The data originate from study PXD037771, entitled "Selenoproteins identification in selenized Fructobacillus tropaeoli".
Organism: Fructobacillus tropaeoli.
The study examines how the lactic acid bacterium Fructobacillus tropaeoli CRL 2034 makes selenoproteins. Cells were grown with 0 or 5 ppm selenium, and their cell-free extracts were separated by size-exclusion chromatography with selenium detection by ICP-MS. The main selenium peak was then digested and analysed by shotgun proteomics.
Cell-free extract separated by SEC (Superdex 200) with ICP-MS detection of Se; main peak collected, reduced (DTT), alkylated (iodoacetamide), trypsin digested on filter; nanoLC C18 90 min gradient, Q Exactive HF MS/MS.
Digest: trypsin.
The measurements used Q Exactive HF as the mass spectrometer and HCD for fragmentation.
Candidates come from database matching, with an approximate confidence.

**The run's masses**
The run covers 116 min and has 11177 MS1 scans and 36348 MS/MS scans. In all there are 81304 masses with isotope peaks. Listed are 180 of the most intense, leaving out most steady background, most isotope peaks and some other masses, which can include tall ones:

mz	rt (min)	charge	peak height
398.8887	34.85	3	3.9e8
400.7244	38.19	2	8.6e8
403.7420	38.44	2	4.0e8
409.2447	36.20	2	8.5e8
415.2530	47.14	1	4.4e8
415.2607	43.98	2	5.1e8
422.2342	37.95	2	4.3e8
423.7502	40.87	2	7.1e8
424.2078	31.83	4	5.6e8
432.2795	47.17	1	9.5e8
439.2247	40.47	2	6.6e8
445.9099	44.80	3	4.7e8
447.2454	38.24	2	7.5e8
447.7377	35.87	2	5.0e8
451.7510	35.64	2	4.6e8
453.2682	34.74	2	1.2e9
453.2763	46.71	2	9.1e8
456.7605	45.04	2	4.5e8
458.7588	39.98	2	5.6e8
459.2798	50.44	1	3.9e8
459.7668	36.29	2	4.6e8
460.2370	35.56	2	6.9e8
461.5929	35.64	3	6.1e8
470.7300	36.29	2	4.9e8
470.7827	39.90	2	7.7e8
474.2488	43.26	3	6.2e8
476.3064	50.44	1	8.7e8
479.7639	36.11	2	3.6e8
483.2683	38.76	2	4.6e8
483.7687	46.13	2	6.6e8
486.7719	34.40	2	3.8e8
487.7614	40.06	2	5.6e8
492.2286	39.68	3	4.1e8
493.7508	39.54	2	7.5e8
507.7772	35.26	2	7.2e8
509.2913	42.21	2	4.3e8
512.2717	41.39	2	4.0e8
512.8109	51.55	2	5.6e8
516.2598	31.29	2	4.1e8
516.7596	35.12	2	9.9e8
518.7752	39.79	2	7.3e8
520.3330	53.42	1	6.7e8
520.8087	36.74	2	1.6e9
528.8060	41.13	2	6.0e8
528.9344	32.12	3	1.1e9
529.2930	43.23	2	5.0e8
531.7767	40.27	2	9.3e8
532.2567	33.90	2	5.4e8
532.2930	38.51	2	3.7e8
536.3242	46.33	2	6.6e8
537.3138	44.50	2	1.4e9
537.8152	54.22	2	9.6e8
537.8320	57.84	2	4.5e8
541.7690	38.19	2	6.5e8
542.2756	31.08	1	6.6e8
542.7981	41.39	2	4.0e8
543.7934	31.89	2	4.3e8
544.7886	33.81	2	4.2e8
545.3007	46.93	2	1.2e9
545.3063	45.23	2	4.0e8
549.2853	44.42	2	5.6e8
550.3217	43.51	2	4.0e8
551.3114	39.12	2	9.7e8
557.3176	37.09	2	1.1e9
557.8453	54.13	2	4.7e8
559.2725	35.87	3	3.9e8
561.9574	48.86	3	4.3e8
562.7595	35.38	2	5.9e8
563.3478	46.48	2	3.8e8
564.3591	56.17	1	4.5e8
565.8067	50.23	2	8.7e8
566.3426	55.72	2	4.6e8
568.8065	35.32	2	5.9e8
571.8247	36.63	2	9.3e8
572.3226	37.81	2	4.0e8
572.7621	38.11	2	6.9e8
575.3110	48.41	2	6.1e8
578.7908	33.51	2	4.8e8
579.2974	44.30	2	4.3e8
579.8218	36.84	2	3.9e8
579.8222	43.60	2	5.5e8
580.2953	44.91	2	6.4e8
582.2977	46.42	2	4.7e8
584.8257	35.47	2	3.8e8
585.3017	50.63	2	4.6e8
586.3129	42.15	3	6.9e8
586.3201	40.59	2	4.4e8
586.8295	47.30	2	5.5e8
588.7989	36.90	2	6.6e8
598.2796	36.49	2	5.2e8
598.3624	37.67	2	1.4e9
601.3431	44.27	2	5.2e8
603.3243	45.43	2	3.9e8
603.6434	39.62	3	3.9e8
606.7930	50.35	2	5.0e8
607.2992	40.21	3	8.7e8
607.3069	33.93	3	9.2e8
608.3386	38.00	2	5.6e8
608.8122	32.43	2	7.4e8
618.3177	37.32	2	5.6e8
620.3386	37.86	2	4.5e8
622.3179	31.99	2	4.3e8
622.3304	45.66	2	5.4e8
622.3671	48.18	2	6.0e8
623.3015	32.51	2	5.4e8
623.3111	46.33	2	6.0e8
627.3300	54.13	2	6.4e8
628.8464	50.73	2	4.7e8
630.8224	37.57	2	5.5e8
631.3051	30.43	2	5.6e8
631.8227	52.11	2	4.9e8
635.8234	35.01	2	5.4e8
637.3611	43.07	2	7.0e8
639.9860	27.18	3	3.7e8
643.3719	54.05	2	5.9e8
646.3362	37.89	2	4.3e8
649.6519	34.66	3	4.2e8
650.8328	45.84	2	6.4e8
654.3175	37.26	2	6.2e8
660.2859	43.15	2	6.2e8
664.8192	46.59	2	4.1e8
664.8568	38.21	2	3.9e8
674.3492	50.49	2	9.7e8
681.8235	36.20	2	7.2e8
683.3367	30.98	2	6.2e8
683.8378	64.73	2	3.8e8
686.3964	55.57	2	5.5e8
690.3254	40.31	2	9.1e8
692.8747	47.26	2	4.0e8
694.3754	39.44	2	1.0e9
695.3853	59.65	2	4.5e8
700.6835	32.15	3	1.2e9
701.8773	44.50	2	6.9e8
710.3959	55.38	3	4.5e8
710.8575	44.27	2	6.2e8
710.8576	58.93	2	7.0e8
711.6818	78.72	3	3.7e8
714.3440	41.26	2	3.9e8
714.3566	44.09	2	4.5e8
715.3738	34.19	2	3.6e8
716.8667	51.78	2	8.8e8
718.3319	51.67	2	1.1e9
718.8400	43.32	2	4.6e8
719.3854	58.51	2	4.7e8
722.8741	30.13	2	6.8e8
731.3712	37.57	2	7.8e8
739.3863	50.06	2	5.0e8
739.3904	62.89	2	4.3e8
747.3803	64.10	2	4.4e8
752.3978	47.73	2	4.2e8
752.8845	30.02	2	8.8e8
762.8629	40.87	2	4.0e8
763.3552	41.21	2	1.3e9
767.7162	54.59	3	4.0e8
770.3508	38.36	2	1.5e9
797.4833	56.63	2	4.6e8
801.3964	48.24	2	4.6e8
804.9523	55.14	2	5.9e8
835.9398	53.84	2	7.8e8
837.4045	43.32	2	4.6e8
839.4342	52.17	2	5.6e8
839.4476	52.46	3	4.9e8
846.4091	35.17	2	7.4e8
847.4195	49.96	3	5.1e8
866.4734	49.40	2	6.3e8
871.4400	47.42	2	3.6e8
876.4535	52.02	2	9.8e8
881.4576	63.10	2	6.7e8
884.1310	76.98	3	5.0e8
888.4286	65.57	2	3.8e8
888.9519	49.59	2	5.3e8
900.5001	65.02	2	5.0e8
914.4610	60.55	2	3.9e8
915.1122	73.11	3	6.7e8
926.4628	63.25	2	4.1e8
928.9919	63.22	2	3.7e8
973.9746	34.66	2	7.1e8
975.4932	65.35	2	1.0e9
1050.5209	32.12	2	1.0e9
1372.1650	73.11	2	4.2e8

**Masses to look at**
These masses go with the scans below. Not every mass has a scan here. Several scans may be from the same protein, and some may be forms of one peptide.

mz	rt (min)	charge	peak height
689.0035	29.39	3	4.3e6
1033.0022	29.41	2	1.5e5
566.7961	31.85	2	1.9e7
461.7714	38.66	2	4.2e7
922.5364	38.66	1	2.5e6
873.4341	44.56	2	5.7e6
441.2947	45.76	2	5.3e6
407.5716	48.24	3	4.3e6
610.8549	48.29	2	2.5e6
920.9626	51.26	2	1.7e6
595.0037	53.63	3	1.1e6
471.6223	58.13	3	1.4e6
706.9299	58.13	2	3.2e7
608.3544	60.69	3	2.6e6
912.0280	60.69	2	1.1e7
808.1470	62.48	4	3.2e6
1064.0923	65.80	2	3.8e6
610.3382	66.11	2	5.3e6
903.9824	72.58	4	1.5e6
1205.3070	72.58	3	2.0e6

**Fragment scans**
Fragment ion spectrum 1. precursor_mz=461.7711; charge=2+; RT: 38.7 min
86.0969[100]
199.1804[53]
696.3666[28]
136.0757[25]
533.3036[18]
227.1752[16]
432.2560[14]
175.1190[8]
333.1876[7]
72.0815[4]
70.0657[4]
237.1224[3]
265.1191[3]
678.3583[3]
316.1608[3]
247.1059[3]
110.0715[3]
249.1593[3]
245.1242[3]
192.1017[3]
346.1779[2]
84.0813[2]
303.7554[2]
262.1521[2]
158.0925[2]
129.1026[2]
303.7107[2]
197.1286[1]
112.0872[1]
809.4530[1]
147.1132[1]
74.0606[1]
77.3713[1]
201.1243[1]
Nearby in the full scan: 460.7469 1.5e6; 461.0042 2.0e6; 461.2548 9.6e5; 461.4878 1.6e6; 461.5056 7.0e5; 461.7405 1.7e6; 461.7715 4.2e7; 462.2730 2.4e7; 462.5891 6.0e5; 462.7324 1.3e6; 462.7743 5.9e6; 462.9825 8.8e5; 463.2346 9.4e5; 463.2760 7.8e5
Best match: LLYTVASR [secure, 99%]
From: DNA helicase IV (HelD) (R53137_KAKDMLNK_00975, A0ABM9MW83)
Assignments: imm(L/I) at 86.0969, a2 at 199.1804, y6 at 696.3666, imm(Y) at 136.0757, y5 at 533.3036, b2 at 227.1752, y4 at 432.2560, y1 at 175.1190, y3 at 333.1876, imm(V) at 72.0815, YT-CO internal at 237.1224, YT internal at 265.1191, y6-H2O at 678.3583, y3-NH3 at 316.1608, YT-H2O internal at 247.1059, y2-NH3 at 245.1242, y2 at 262.1521, y1-NH3 at 158.0925, imm(R-NH3) at 112.0872, y7 at 809.4530, imm(T) at 74.0606, TV internal at 201.1243

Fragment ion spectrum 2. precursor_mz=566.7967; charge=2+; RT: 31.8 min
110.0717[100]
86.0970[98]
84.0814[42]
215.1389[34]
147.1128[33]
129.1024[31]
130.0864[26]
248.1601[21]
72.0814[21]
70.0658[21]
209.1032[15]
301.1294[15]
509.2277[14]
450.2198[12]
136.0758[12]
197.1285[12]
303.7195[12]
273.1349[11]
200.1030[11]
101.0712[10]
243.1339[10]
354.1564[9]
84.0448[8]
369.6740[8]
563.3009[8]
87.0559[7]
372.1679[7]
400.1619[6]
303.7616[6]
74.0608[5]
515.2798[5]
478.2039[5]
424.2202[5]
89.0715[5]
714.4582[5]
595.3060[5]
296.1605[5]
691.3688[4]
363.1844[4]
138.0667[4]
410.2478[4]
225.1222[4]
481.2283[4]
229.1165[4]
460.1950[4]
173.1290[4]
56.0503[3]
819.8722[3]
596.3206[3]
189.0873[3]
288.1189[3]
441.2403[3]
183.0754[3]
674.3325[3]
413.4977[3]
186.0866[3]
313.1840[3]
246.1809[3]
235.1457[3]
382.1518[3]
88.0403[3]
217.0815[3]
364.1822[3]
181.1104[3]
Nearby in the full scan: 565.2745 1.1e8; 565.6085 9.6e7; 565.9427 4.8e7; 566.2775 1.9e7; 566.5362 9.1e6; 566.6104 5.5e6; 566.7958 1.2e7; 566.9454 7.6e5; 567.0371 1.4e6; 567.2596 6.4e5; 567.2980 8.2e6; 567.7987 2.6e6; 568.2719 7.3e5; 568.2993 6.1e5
Best match: ELAQQLSDTK [secure, 99%]
From: DNA helicase IV (HelD) (R53137_KAKDMLNK_00975, A0ABM9MW83)
Assignments: imm(L/I) at 86.0970, imm(K-NH3) at 84.0814, a2 at 215.1389, y1 at 147.1128, y1-H2O at 129.1024, y1-NH3 at 130.0864, y2 at 248.1601, y4 at 450.2198, imm(Q) at 101.0712, b2 at 243.1339, imm(E-H2O) at 84.0448, y5 at 563.3009, imm(T) at 74.0608, b4-H2O at 424.2202, b3-H2O at 296.1605, y6 at 691.3688, y3 at 363.1844, b2-H2O at 225.1222, y6-NH3 at 674.3325, imm(D) at 88.0403

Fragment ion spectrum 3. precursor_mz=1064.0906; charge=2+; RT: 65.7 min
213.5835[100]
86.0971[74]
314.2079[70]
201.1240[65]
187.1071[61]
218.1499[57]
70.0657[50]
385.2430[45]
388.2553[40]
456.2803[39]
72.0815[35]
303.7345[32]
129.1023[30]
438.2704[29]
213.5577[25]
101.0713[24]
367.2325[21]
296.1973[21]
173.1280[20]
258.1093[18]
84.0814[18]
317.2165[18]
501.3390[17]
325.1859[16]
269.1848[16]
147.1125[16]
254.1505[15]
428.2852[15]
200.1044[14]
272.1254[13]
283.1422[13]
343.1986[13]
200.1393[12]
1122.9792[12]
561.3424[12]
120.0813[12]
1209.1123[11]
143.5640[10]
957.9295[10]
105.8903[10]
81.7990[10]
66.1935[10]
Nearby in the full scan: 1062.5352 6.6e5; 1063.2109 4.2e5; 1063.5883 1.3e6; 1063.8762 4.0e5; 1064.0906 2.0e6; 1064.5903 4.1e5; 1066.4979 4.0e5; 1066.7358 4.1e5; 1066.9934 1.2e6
Best match: SLLAAQELTVQDIDQIAVAK isolated at M+1 [probable, 90%]
From: Glycoprotein endopeptidase (FTRO_0040650, A0A3F3GZG9)
Assignments: imm(L/I) at 86.0971, b3 at 314.2079, b2 at 201.1240, y2 at 218.1499, b4 at 385.2430, y4 at 388.2553, b5 at 456.2803, imm(V) at 72.0815, y1-H2O at 129.1023, b5-H2O at 438.2704, imm(Q) at 101.0713, b4-H2O at 367.2325, b3-H2O at 296.1973, a2 at 173.1280, QE internal at 258.1093, imm(K-NH3) at 84.0814, y3 at 317.2165, y5 at 501.3390, y1 at 147.1125, a5 at 428.2852, AQ internal at 200.1044, y2-H2O at 200.1393

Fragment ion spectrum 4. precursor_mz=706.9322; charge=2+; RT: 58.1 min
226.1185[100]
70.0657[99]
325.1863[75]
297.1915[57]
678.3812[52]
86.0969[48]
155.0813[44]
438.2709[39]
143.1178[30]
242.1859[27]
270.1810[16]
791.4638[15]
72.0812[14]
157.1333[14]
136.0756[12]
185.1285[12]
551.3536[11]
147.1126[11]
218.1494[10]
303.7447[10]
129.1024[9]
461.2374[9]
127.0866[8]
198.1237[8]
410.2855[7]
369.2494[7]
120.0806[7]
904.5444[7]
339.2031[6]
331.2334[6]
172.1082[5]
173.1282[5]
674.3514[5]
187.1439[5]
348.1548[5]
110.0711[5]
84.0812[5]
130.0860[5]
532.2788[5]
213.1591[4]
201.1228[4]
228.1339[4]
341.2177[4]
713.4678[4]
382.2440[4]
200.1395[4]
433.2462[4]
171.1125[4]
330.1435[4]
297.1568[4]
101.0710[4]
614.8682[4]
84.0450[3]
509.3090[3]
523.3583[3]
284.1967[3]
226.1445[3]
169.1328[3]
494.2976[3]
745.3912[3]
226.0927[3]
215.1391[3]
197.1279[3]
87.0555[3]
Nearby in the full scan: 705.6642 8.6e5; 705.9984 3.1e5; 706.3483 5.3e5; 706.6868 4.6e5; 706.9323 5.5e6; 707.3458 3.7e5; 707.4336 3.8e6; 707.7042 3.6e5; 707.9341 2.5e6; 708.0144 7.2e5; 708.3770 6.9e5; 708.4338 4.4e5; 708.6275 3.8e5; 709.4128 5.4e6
Best match: LAPGAVIIPSYLAK [secure, 98%]
From: DNA helicase IV (HelD) (R53137_KAKDMLNK_00975, A0ABM9MW83)
Assignments: APG internal at 226.1185, imm(P) at 70.0657, PGAV internal at 325.1863, y6 at 678.3812, imm(L/I) at 86.0969, PGAVI internal at 438.2709, y7 at 791.4638, imm(V) at 72.0812, a2 at 157.1333, imm(Y) at 136.0756, b2 at 185.1285, PGAVII internal at 551.3536, y1 at 147.1126, y2 at 218.1494, y1-H2O at 129.1024, IPSY internal at 461.2374, y8 at 904.5444, b4 at 339.2031, y3 at 331.2334, PSY internal at 348.1548, imm(K-NH3) at 84.0812, y1-NH3 at 130.0860, PSYLA internal at 532.2788, y2-NH3 at 201.1228, GAV internal at 228.1339, GAVI internal at 341.2177, y2-H2O at 200.1395, PSY-H2O internal at 330.1435, APGA internal at 297.1568, y12++ at 614.8682, b6 at 509.3090, AVI internal at 284.1967, y4 at 494.2976

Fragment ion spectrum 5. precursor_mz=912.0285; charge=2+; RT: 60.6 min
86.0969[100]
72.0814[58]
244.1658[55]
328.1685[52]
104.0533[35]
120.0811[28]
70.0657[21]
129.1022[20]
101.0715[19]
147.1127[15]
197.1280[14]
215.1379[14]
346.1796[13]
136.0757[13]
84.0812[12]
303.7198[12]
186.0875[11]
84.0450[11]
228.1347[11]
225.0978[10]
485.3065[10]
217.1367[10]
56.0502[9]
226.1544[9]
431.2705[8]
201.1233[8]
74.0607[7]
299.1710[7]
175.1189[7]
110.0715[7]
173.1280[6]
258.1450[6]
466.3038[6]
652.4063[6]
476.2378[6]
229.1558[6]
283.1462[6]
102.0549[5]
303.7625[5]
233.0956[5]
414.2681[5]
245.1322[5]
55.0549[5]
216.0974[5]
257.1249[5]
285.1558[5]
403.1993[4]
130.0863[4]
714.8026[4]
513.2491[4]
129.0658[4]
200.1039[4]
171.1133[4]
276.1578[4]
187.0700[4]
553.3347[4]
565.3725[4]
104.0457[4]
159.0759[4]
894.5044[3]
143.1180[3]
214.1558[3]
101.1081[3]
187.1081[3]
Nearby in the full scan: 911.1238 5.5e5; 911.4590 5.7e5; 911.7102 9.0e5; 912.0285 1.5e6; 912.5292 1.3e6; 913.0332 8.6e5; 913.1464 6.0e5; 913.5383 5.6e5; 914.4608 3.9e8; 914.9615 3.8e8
Best match: LTMIGQGQVSPLIAAVPK [probable, 90%]
From: DNA helicase IV (HelD) (R53137_KAKDMLNK_00975, A0ABM9MW83)
Assignments: imm(L/I) at 86.0969, imm(V) at 72.0814, y2 at 244.1658, b3-H2O at 328.1685, imm(M) at 104.0533, imm(P) at 70.0657, y1-H2O at 129.1022, imm(Q) at 101.0715, y1 at 147.1127, b2-H2O at 197.1280, b2 at 215.1379, b3 at 346.1796, imm(K-NH3) at 84.0812, GQ internal at 186.0875, imm(Q-NH3) at 84.0450, QV internal at 228.1347, y5 at 485.3065, MI-CO internal at 217.1367, y2-H2O at 226.1544, imm(T) at 74.0607, IGQ internal at 299.1710, PLIAA internal at 466.3038, TM internal at 233.0956, y4 at 414.2681, MI internal at 245.1322, GQV internal at 285.1558, TMIG internal at 403.1993, y1-NH3 at 130.0863, IG internal at 171.1133, y11-NH3++ at 553.3347, PLIAAV internal at 565.3725, IG-CO internal at 143.1180, imm(K) at 101.1081, VS internal at 187.1081

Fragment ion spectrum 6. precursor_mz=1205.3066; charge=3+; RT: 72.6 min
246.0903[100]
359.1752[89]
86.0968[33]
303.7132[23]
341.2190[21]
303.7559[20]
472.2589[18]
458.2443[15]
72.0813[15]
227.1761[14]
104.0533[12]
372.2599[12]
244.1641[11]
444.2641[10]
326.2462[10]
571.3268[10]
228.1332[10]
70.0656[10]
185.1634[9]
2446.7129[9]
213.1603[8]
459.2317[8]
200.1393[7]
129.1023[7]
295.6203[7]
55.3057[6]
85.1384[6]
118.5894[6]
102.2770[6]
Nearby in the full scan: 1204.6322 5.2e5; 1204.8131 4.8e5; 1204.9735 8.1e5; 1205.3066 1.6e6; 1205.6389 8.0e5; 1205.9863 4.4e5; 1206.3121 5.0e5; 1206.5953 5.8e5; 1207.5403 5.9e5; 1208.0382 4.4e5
Best match: MNILVIDTSNQPLLVGLGQDGQLLDTFQTDKPK isolated at M+2 [uncertain, 55%]
From: Glycoprotein endopeptidase (FTRO_0040650, A0A3F3GZG9), if the peptide is right
Assignments: b2 at 246.0903, b3 at 359.1752, imm(L/I) at 86.0968, NIL internal at 341.2190, b4 at 472.2589, imm(V) at 72.0813, IL internal at 227.1761, imm(M) at 104.0533, y3 at 372.2599, y2 at 244.1641, a4 at 444.2641, ILV internal at 326.2462, b5 at 571.3268, NI internal at 228.1332, imm(P) at 70.0656, LV-CO internal at 185.1634, LV internal at 213.1603, NI-CO internal at 200.1393, y1-H2O at 129.1023

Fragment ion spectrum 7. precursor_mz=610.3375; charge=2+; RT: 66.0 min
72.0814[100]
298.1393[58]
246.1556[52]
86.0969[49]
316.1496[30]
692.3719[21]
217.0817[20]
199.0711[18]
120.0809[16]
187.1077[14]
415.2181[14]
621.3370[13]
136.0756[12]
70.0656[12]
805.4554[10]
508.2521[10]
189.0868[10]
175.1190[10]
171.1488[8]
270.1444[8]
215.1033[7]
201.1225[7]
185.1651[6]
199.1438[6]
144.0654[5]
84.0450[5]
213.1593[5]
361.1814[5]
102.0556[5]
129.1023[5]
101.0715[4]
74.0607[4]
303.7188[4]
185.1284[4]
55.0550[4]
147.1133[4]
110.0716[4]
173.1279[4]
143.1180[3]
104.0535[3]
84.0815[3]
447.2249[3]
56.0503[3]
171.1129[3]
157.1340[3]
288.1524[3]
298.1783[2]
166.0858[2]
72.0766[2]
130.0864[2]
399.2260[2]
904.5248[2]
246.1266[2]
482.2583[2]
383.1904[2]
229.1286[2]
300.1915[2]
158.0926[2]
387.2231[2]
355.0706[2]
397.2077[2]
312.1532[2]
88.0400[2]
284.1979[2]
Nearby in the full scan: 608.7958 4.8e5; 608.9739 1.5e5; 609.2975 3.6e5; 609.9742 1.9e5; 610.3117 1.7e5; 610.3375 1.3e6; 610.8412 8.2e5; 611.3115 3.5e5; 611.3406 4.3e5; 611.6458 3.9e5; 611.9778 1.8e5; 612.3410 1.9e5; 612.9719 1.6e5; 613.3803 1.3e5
Best match: DTVVLALFDAR [secure, 99%]
From: Glycoprotein endopeptidase (FTRO_0040650, A0A3F3GZG9)
Assignments: imm(V) at 72.0814, b3-H2O at 298.1393, y2 at 246.1556, imm(L/I) at 86.0969, b3 at 316.1496, y6 at 692.3719, b2 at 217.0817, b2-H2O at 199.0711, imm(F) at 120.0809, b4 at 415.2181, y5 at 621.3370, y7 at 805.4554, y4 at 508.2521, a2 at 189.0868, y1 at 175.1190, VV-CO internal at 171.1488, TV internal at 201.1225, VL-CO internal at 185.1651, VV internal at 199.1438, VL internal at 213.1593, y3 at 361.1814, imm(T) at 74.0607, LA internal at 185.1284, TV-CO internal at 173.1279, ALFD internal at 447.2249, LA-CO internal at 157.1340, a3 at 288.1524, y8 at 904.5248, y2-NH3 at 229.1286, TVV internal at 300.1915, y1-NH3 at 158.0926, a4 at 387.2231, b4-H2O at 397.2077, a1 at 88.0400, VLA internal at 284.1979

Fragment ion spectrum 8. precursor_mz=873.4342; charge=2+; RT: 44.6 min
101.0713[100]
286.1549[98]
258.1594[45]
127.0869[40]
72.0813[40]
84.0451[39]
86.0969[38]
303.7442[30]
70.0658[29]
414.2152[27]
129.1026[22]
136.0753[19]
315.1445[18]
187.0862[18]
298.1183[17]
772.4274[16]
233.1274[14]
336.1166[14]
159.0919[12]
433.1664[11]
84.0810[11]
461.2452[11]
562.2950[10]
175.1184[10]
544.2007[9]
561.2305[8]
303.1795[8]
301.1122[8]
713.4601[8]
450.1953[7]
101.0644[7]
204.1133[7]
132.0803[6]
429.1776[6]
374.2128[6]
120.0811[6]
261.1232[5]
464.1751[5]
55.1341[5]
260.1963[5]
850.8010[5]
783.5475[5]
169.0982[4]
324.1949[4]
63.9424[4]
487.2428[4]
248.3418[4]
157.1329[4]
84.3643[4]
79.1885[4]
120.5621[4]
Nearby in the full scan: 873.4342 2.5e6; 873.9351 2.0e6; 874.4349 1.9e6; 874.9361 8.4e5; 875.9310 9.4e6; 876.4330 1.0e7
Best match: VWQPYGDQPITSAQR [secure, 99%]
From: Involved in glycosylation of proteins and lipid IVA (ArnT) (R53137_KAKDMLNK_00014, A0ABM9ML58)
Assignments: imm(Q) at 101.0713, b2 at 286.1549, a2 at 258.1594, imm(V) at 72.0813, imm(Q-NH3) at 84.0451, imm(L/I) at 86.0969, imm(P) at 70.0658, b3 at 414.2152, imm(Y) at 136.0753, WQ internal at 315.1445, y7 at 772.4274, PY-CO internal at 233.1274, YGD internal at 336.1166, imm(W) at 159.0919, y4 at 461.2452, y5 at 562.2950, y1 at 175.1184, PYGDQ internal at 561.2305, y2 at 303.1795, GDQ internal at 301.1122, y3 at 374.2128, PY internal at 261.1232, YGDQ internal at 464.1751

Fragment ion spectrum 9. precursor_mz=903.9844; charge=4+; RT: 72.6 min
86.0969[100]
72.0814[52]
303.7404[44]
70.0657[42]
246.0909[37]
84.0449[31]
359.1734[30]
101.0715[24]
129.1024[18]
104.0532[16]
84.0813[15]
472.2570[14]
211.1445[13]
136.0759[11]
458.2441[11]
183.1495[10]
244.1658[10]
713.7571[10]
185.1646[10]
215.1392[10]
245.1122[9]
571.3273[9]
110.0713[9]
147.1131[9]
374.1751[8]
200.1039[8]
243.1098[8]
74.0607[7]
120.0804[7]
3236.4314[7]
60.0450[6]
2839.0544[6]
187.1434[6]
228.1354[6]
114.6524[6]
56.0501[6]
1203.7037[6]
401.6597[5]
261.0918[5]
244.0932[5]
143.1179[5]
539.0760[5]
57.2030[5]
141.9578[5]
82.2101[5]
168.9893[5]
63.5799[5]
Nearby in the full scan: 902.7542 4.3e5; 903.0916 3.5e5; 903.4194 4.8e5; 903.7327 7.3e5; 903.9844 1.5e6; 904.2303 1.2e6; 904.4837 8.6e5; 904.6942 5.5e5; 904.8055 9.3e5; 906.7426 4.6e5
Best match: MNILVIDTSNQPLLVGLGQDGQLLDTFQTDKPK isolated at M+1 [uncertain, 55%]
From: Glycoprotein endopeptidase (FTRO_0040650, A0A3F3GZG9), if the peptide is right
Assignments: imm(L/I) at 86.0969, imm(V) at 72.0814, imm(P) at 70.0657, b2 at 246.0909, imm(Q-NH3) at 84.0449, b3 at 359.1734, imm(Q) at 101.0715, y1-H2O at 129.1024, imm(M) at 104.0532, imm(K-NH3) at 84.0813, b4 at 472.2570, PL internal at 211.1445, PL-CO internal at 183.1495, y2 at 244.1658, b5 at 571.3273, y1 at 147.1131, NQ internal at 243.1098, y1++ at 74.0607, imm(F) at 120.0804, imm(S) at 60.0450, NI internal at 228.1354, QD internal at 244.0932

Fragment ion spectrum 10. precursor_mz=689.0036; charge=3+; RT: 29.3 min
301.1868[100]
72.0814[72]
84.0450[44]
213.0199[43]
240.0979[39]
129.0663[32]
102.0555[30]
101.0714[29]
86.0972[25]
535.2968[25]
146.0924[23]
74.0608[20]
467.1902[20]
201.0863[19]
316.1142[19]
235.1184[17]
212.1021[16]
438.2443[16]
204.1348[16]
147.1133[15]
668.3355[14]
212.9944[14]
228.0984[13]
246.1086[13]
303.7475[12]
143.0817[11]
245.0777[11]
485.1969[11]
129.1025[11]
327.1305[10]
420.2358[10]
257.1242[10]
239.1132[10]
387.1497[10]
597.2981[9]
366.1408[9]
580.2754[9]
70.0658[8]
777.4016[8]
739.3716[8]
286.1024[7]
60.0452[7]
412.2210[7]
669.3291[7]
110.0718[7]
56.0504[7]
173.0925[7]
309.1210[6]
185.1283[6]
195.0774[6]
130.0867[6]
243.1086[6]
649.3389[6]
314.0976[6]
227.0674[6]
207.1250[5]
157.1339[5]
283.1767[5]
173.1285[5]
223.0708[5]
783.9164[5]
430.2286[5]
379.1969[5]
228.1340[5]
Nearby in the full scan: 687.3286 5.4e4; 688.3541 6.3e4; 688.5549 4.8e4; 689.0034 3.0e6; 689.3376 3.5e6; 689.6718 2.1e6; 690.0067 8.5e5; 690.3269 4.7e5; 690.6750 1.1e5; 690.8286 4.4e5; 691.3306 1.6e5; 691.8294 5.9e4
Best match: QQSGTLAAEDSTVQNPHPGK [probable, 90%]
From: Glycoprotein endopeptidase (FTRO_0040650, A0A3F3GZG9)
Assignments: y3 at 301.1868, imm(V) at 72.0814, imm(E-H2O) at 84.0450, b2-NH3 at 240.0979, imm(E) at 102.0555, a1 at 101.0714, imm(L/I) at 86.0972, y5 at 535.2968, y1++ at 74.0608, AE internal at 201.0863, AED internal at 316.1142, PH internal at 235.1184, NP internal at 212.1021, y4 at 438.2443, y2 at 204.1348, y1 at 147.1133, b7-H2O at 668.3355, SGT-H2O internal at 228.0984, SGT internal at 246.1086, AA internal at 143.0817, ED internal at 245.0777, b5-NH3 at 485.1969, y1-H2O at 129.1025, b3-NH3 at 327.1305, y4-H2O at 420.2358, b2 at 257.1242, b2-H2O at 239.1132, AAED internal at 387.1497, b6-H2O at 597.2981, imm(P) at 70.0658, y7 at 777.4016, b8-H2O at 739.3716, imm(S) at 60.0452, b7-NH3 at 669.3291, imm(H) at 110.0718, AE-CO internal at 173.0925, LA internal at 185.1283, y1-NH3 at 130.0867, QN internal at 243.1086, y6 at 649.3389, ED-H2O internal at 227.0674, PH-CO internal at 207.1250, LA-CO internal at 157.1339, y3-H2O at 283.1767, y8-NH3++ at 430.2286, VQ internal at 228.1340

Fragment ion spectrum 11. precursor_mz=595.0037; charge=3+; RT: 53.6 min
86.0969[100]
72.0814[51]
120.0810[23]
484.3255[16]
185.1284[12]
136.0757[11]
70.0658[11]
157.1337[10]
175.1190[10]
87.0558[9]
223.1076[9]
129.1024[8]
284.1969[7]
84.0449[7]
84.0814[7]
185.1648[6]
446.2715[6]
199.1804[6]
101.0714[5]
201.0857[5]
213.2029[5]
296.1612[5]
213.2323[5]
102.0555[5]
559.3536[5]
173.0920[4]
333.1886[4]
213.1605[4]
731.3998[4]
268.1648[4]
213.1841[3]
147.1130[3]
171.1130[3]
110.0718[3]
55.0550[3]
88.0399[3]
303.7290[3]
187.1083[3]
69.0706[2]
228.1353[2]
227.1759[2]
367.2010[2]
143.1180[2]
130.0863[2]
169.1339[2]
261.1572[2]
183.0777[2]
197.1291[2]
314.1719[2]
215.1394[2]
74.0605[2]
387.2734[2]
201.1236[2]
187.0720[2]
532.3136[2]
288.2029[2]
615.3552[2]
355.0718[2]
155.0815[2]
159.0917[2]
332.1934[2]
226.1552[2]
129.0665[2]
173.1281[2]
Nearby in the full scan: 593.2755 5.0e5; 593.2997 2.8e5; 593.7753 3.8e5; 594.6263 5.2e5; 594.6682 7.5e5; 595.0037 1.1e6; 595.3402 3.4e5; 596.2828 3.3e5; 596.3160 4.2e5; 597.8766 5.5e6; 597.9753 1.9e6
Best match: KPFELLDVNNQPVLR isolated at M+1 [outside chance, 35%]
From: Involved in glycosylation of proteins and lipid IVA (ArnT) (R53137_KAKDMLNK_00014, A0ABM9ML58), if the peptide is right
Assignments: imm(L/I) at 86.0969, imm(V) at 72.0814, imm(F) at 120.0810, y4 at 484.3255, imm(P) at 70.0658, y1 at 175.1190, imm(N) at 87.0558, imm(E-H2O) at 84.0449, imm(K-NH3) at 84.0814, VL-CO internal at 185.1648, LL-CO internal at 199.1804, imm(Q) at 101.0714, imm(E) at 102.0555, VL internal at 213.1605, imm(D) at 88.0399, LL internal at 227.1759, PV-CO internal at 169.1339, PV internal at 197.1291, y3 at 387.2734, y2 at 288.2029, b5 at 615.3552, b2 at 226.1552

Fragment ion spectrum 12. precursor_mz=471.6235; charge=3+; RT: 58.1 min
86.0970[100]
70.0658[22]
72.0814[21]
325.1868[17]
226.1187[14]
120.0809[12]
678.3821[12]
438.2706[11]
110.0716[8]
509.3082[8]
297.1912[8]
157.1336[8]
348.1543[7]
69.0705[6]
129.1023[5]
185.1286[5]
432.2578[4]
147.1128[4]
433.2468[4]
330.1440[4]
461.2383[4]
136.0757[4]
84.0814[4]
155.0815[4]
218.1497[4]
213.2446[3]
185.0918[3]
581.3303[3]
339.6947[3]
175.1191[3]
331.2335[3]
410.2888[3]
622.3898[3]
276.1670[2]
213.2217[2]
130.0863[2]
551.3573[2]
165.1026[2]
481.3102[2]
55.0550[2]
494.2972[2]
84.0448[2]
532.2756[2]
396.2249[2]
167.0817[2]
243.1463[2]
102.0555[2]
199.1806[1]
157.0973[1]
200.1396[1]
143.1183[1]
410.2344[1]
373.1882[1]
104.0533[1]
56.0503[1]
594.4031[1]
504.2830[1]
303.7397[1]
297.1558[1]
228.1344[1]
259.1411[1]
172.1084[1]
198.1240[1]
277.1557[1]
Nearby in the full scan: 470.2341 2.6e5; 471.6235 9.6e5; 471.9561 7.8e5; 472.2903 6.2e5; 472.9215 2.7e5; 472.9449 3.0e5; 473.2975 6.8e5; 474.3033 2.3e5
The same neutral mass as scan 4, in a different charge state and at about the same time. Recurring here: scan 4's b2, b6, y1, y2, y3, y4 and y6.
Best match: LAPGAVIIPSYLAK [secure, 99%]
From: DNA helicase IV (HelD) (R53137_KAKDMLNK_00975, A0ABM9MW83)
Assignments: imm(L/I) at 86.0970, imm(P) at 70.0658, imm(V) at 72.0814, PGAV internal at 325.1868, APG internal at 226.1187, y6 at 678.3821, PGAVI internal at 438.2706, b6 at 509.3082, a2 at 157.1336, PSY internal at 348.1543, y1-H2O at 129.1023, b2 at 185.1286, y1 at 147.1128, PSY-H2O internal at 330.1440, IPSY internal at 461.2383, imm(Y) at 136.0757, imm(K-NH3) at 84.0814, PG internal at 155.0815, y2 at 218.1497, PS internal at 185.0918, y5 at 581.3303, y6++ at 339.6947, y3 at 331.2335, b7 at 622.3898, y1-NH3 at 130.0863, PGAVII internal at 551.3573, a6 at 481.3102, y4 at 494.2972, PSYLA internal at 532.2756, PS-H2O internal at 167.0817, PS-CO internal at 157.0973, y2-H2O at 200.1396, APGA internal at 297.1558, GAV internal at 228.1344, YL internal at 277.1557

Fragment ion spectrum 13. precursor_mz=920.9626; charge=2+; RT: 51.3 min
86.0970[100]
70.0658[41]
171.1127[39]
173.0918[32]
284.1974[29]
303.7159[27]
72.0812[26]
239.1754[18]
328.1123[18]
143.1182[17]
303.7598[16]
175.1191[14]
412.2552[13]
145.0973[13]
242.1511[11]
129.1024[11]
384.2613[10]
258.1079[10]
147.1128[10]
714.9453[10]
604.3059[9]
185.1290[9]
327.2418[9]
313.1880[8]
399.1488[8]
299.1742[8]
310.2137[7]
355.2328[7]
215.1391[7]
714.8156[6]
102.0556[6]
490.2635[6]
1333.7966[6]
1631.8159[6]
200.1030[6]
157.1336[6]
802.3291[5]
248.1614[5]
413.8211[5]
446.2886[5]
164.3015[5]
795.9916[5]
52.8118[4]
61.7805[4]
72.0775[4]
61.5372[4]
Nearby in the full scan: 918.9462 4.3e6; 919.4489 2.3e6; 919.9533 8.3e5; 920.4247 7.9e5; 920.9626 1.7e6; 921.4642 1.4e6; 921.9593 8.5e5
Best match: VALAGLEQYYENNQTK [probable, 90%]
From: Uncharacterized conserved protein with an alpha/beta hydrolase fold (R53137_KAKDMLNK_00081, A0ABM9MLP6)
Assignments: imm(L/I) at 86.0970, b2 at 171.1127, b3 at 284.1974, imm(V) at 72.0812, a2 at 143.1182, b5 at 412.2552, LAG internal at 242.1511, y1-H2O at 129.1024, a5 at 384.2613, EQ internal at 258.1079, y1 at 147.1128, y5 at 604.3059, AL internal at 185.1290, a4 at 327.2418, ALAG internal at 313.1880, b4 at 355.2328, imm(E) at 102.0556, y4 at 490.2635, AL-CO internal at 157.1336, y2 at 248.1614

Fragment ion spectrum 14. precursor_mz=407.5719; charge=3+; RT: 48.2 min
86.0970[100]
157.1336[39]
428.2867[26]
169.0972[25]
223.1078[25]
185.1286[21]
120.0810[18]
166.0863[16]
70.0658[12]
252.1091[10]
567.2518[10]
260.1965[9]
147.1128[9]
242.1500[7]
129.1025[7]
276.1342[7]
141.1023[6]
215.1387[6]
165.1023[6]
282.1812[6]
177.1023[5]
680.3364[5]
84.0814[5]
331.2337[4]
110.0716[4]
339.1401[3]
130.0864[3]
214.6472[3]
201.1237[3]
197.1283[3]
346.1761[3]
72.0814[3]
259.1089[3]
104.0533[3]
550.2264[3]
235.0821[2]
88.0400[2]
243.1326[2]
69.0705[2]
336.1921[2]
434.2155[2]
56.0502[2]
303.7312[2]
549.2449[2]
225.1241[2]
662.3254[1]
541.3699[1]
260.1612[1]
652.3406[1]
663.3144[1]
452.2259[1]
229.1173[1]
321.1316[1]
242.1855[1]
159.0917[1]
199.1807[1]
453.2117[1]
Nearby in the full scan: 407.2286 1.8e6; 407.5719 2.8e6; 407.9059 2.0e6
Best match: NHSIDLLPAIK [secure, 99%]
From: Glycoprotein endopeptidase (FTRO_0040650, A0A3F3GZG9)
Assignments: imm(L/I) at 86.0970, AI-CO internal at 157.1336, y4 at 428.2867, PA internal at 169.0972, AI internal at 185.1286, imm(P) at 70.0658, b2 at 252.1091, b5 at 567.2518, y2 at 260.1965, y1 at 147.1128, y1-H2O at 129.1025, PA-CO internal at 141.1023, LPA internal at 282.1812, b6 at 680.3364, imm(K-NH3) at 84.0814, y3 at 331.2337, imm(H) at 110.0716, b3 at 339.1401, y1-NH3 at 130.0864, y4++ at 214.6472, SI internal at 201.1237, b5-NH3 at 550.2264, b2-NH3 at 235.0821, imm(D) at 88.0400, b4-H2O at 434.2155, b5-H2O at 549.2449, b6-H2O at 662.3254, y5 at 541.3699, a6 at 652.3406, b6-NH3 at 663.3144, b4 at 452.2259, ID internal at 229.1173, b3-H2O at 321.1316, y2-H2O at 242.1855, HSID internal at 453.2117

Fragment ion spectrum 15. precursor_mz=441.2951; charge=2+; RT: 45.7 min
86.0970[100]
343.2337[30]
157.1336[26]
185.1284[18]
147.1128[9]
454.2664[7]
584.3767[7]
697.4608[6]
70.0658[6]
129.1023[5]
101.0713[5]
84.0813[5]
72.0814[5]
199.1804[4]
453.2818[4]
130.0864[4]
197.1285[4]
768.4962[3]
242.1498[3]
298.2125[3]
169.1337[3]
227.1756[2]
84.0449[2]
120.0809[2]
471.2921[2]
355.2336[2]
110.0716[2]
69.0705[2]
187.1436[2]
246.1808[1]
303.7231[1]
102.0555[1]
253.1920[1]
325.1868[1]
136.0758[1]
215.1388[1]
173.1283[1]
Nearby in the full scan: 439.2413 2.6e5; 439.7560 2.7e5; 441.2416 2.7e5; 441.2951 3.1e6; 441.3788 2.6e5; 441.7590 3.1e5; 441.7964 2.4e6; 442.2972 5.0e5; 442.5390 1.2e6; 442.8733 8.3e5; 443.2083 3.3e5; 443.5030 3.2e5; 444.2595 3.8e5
Best match: LAILQPVK [secure, 99%]
From: Involved in glycosylation of proteins and lipid IVA (ArnT) (R53137_KAKDMLNK_00014, A0ABM9ML58)
Assignments: imm(L/I) at 86.0970, y3 at 343.2337, a2 at 157.1336, b2 at 185.1284, y1 at 147.1128, y4-NH3 at 454.2664, y5 at 584.3767, y6 at 697.4608, imm(P) at 70.0658, y1-H2O at 129.1023, imm(Q) at 101.0713, imm(K-NH3) at 84.0813, imm(V) at 72.0814, IL-CO internal at 199.1804, y4-H2O at 453.2818, y1-NH3 at 130.0864, PV internal at 197.1285, y7 at 768.4962, LQ internal at 242.1498, b3 at 298.2125, PV-CO internal at 169.1337, IL internal at 227.1756, imm(Q-NH3) at 84.0449, y4 at 471.2921, ILQ internal at 355.2336, y2 at 246.1808, QPV internal at 325.1868

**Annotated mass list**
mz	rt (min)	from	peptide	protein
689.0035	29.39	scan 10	QQSGTLAAEDSTVQNPHPGK	Glycoprotein endopeptidase (A0A3F3GZG9)
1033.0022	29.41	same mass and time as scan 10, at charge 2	QQSGTLAAEDSTVQNPHPGK	Glycoprotein endopeptidase (A0A3F3GZG9)
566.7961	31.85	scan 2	ELAQQLSDTK	DNA helicase IV (HelD) (A0ABM9MW83)
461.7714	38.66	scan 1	LLYTVASR	DNA helicase IV (HelD) (A0ABM9MW83)
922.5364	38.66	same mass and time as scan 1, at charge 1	LLYTVASR	DNA helicase IV (HelD) (A0ABM9MW83)
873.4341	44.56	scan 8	VWQPYGDQPITSAQR	Involved in glycosylation of proteins and lipid IVA (ArnT) (A0ABM9ML58)
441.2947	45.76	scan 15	LAILQPVK	Involved in glycosylation of proteins and lipid IVA (ArnT) (A0ABM9ML58)
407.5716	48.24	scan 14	NHSIDLLPAIK	Glycoprotein endopeptidase (A0A3F3GZG9)
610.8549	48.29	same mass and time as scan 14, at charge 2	NHSIDLLPAIK	Glycoprotein endopeptidase (A0A3F3GZG9)
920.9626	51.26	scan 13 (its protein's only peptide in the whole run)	VALAGLEQYYENNQTK	Uncharacterized conserved protein with an alpha/beta hydrolase fold (A0ABM9MLP6) (rests on one peptide)
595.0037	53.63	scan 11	KPFELLDVNNQPVLR isolated at M+1 (only a guess)	Involved in glycosylation of proteins and lipid IVA (ArnT) (A0ABM9ML58), if the peptide is right
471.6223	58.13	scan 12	LAPGAVIIPSYLAK	DNA helicase IV (HelD) (A0ABM9MW83)
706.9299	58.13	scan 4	LAPGAVIIPSYLAK	DNA helicase IV (HelD) (A0ABM9MW83)
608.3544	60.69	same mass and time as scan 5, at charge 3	LTMIGQGQVSPLIAAVPK	DNA helicase IV (HelD) (A0ABM9MW83)
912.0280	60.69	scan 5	LTMIGQGQVSPLIAAVPK	DNA helicase IV (HelD) (A0ABM9MW83)
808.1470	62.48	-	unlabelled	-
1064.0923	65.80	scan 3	SLLAAQELTVQDIDQIAVAK isolated at M+1	Glycoprotein endopeptidase (A0A3F3GZG9)
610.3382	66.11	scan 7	DTVVLALFDAR	Glycoprotein endopeptidase (A0A3F3GZG9)
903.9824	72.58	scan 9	MNILVIDTSNQPLLVGLGQDGQLLDTFQTDKPK isolated at M+1 (uncertain)	Glycoprotein endopeptidase (A0A3F3GZG9), if the peptide is right
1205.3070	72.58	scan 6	MNILVIDTSNQPLLVGLGQDGQLLDTFQTDKPK isolated at M+2 (uncertain)	Glycoprotein endopeptidase (A0A3F3GZG9), if the peptide is right

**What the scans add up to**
- Scans 1, 2, 4, 5 and 12: 4 peptides of DNA helicase IV (HelD) (R53137_KAKDMLNK_00975, A0ABM9MW83). These scans cover residues 694-703, 714-727, 752-759 and 764-781 of its 789 residues.
- Scans 3, 7, 10 and 14: 4 peptides of Glycoprotein endopeptidase (FTRO_0040650, A0A3F3GZG9). These scans cover residues 34-64, 107-126 and 130-140 of its 261 residues. Scans 6 and 9 may belong here too.
- Scans 8 and 15: 2 peptides of Involved in glycosylation of proteins and lipid IVA (ArnT) (R53137_KAKDMLNK_00014, A0ABM9ML58). These scans cover residues 431-445 and 545-552 of its 675 residues. Scan 11 may belong here too.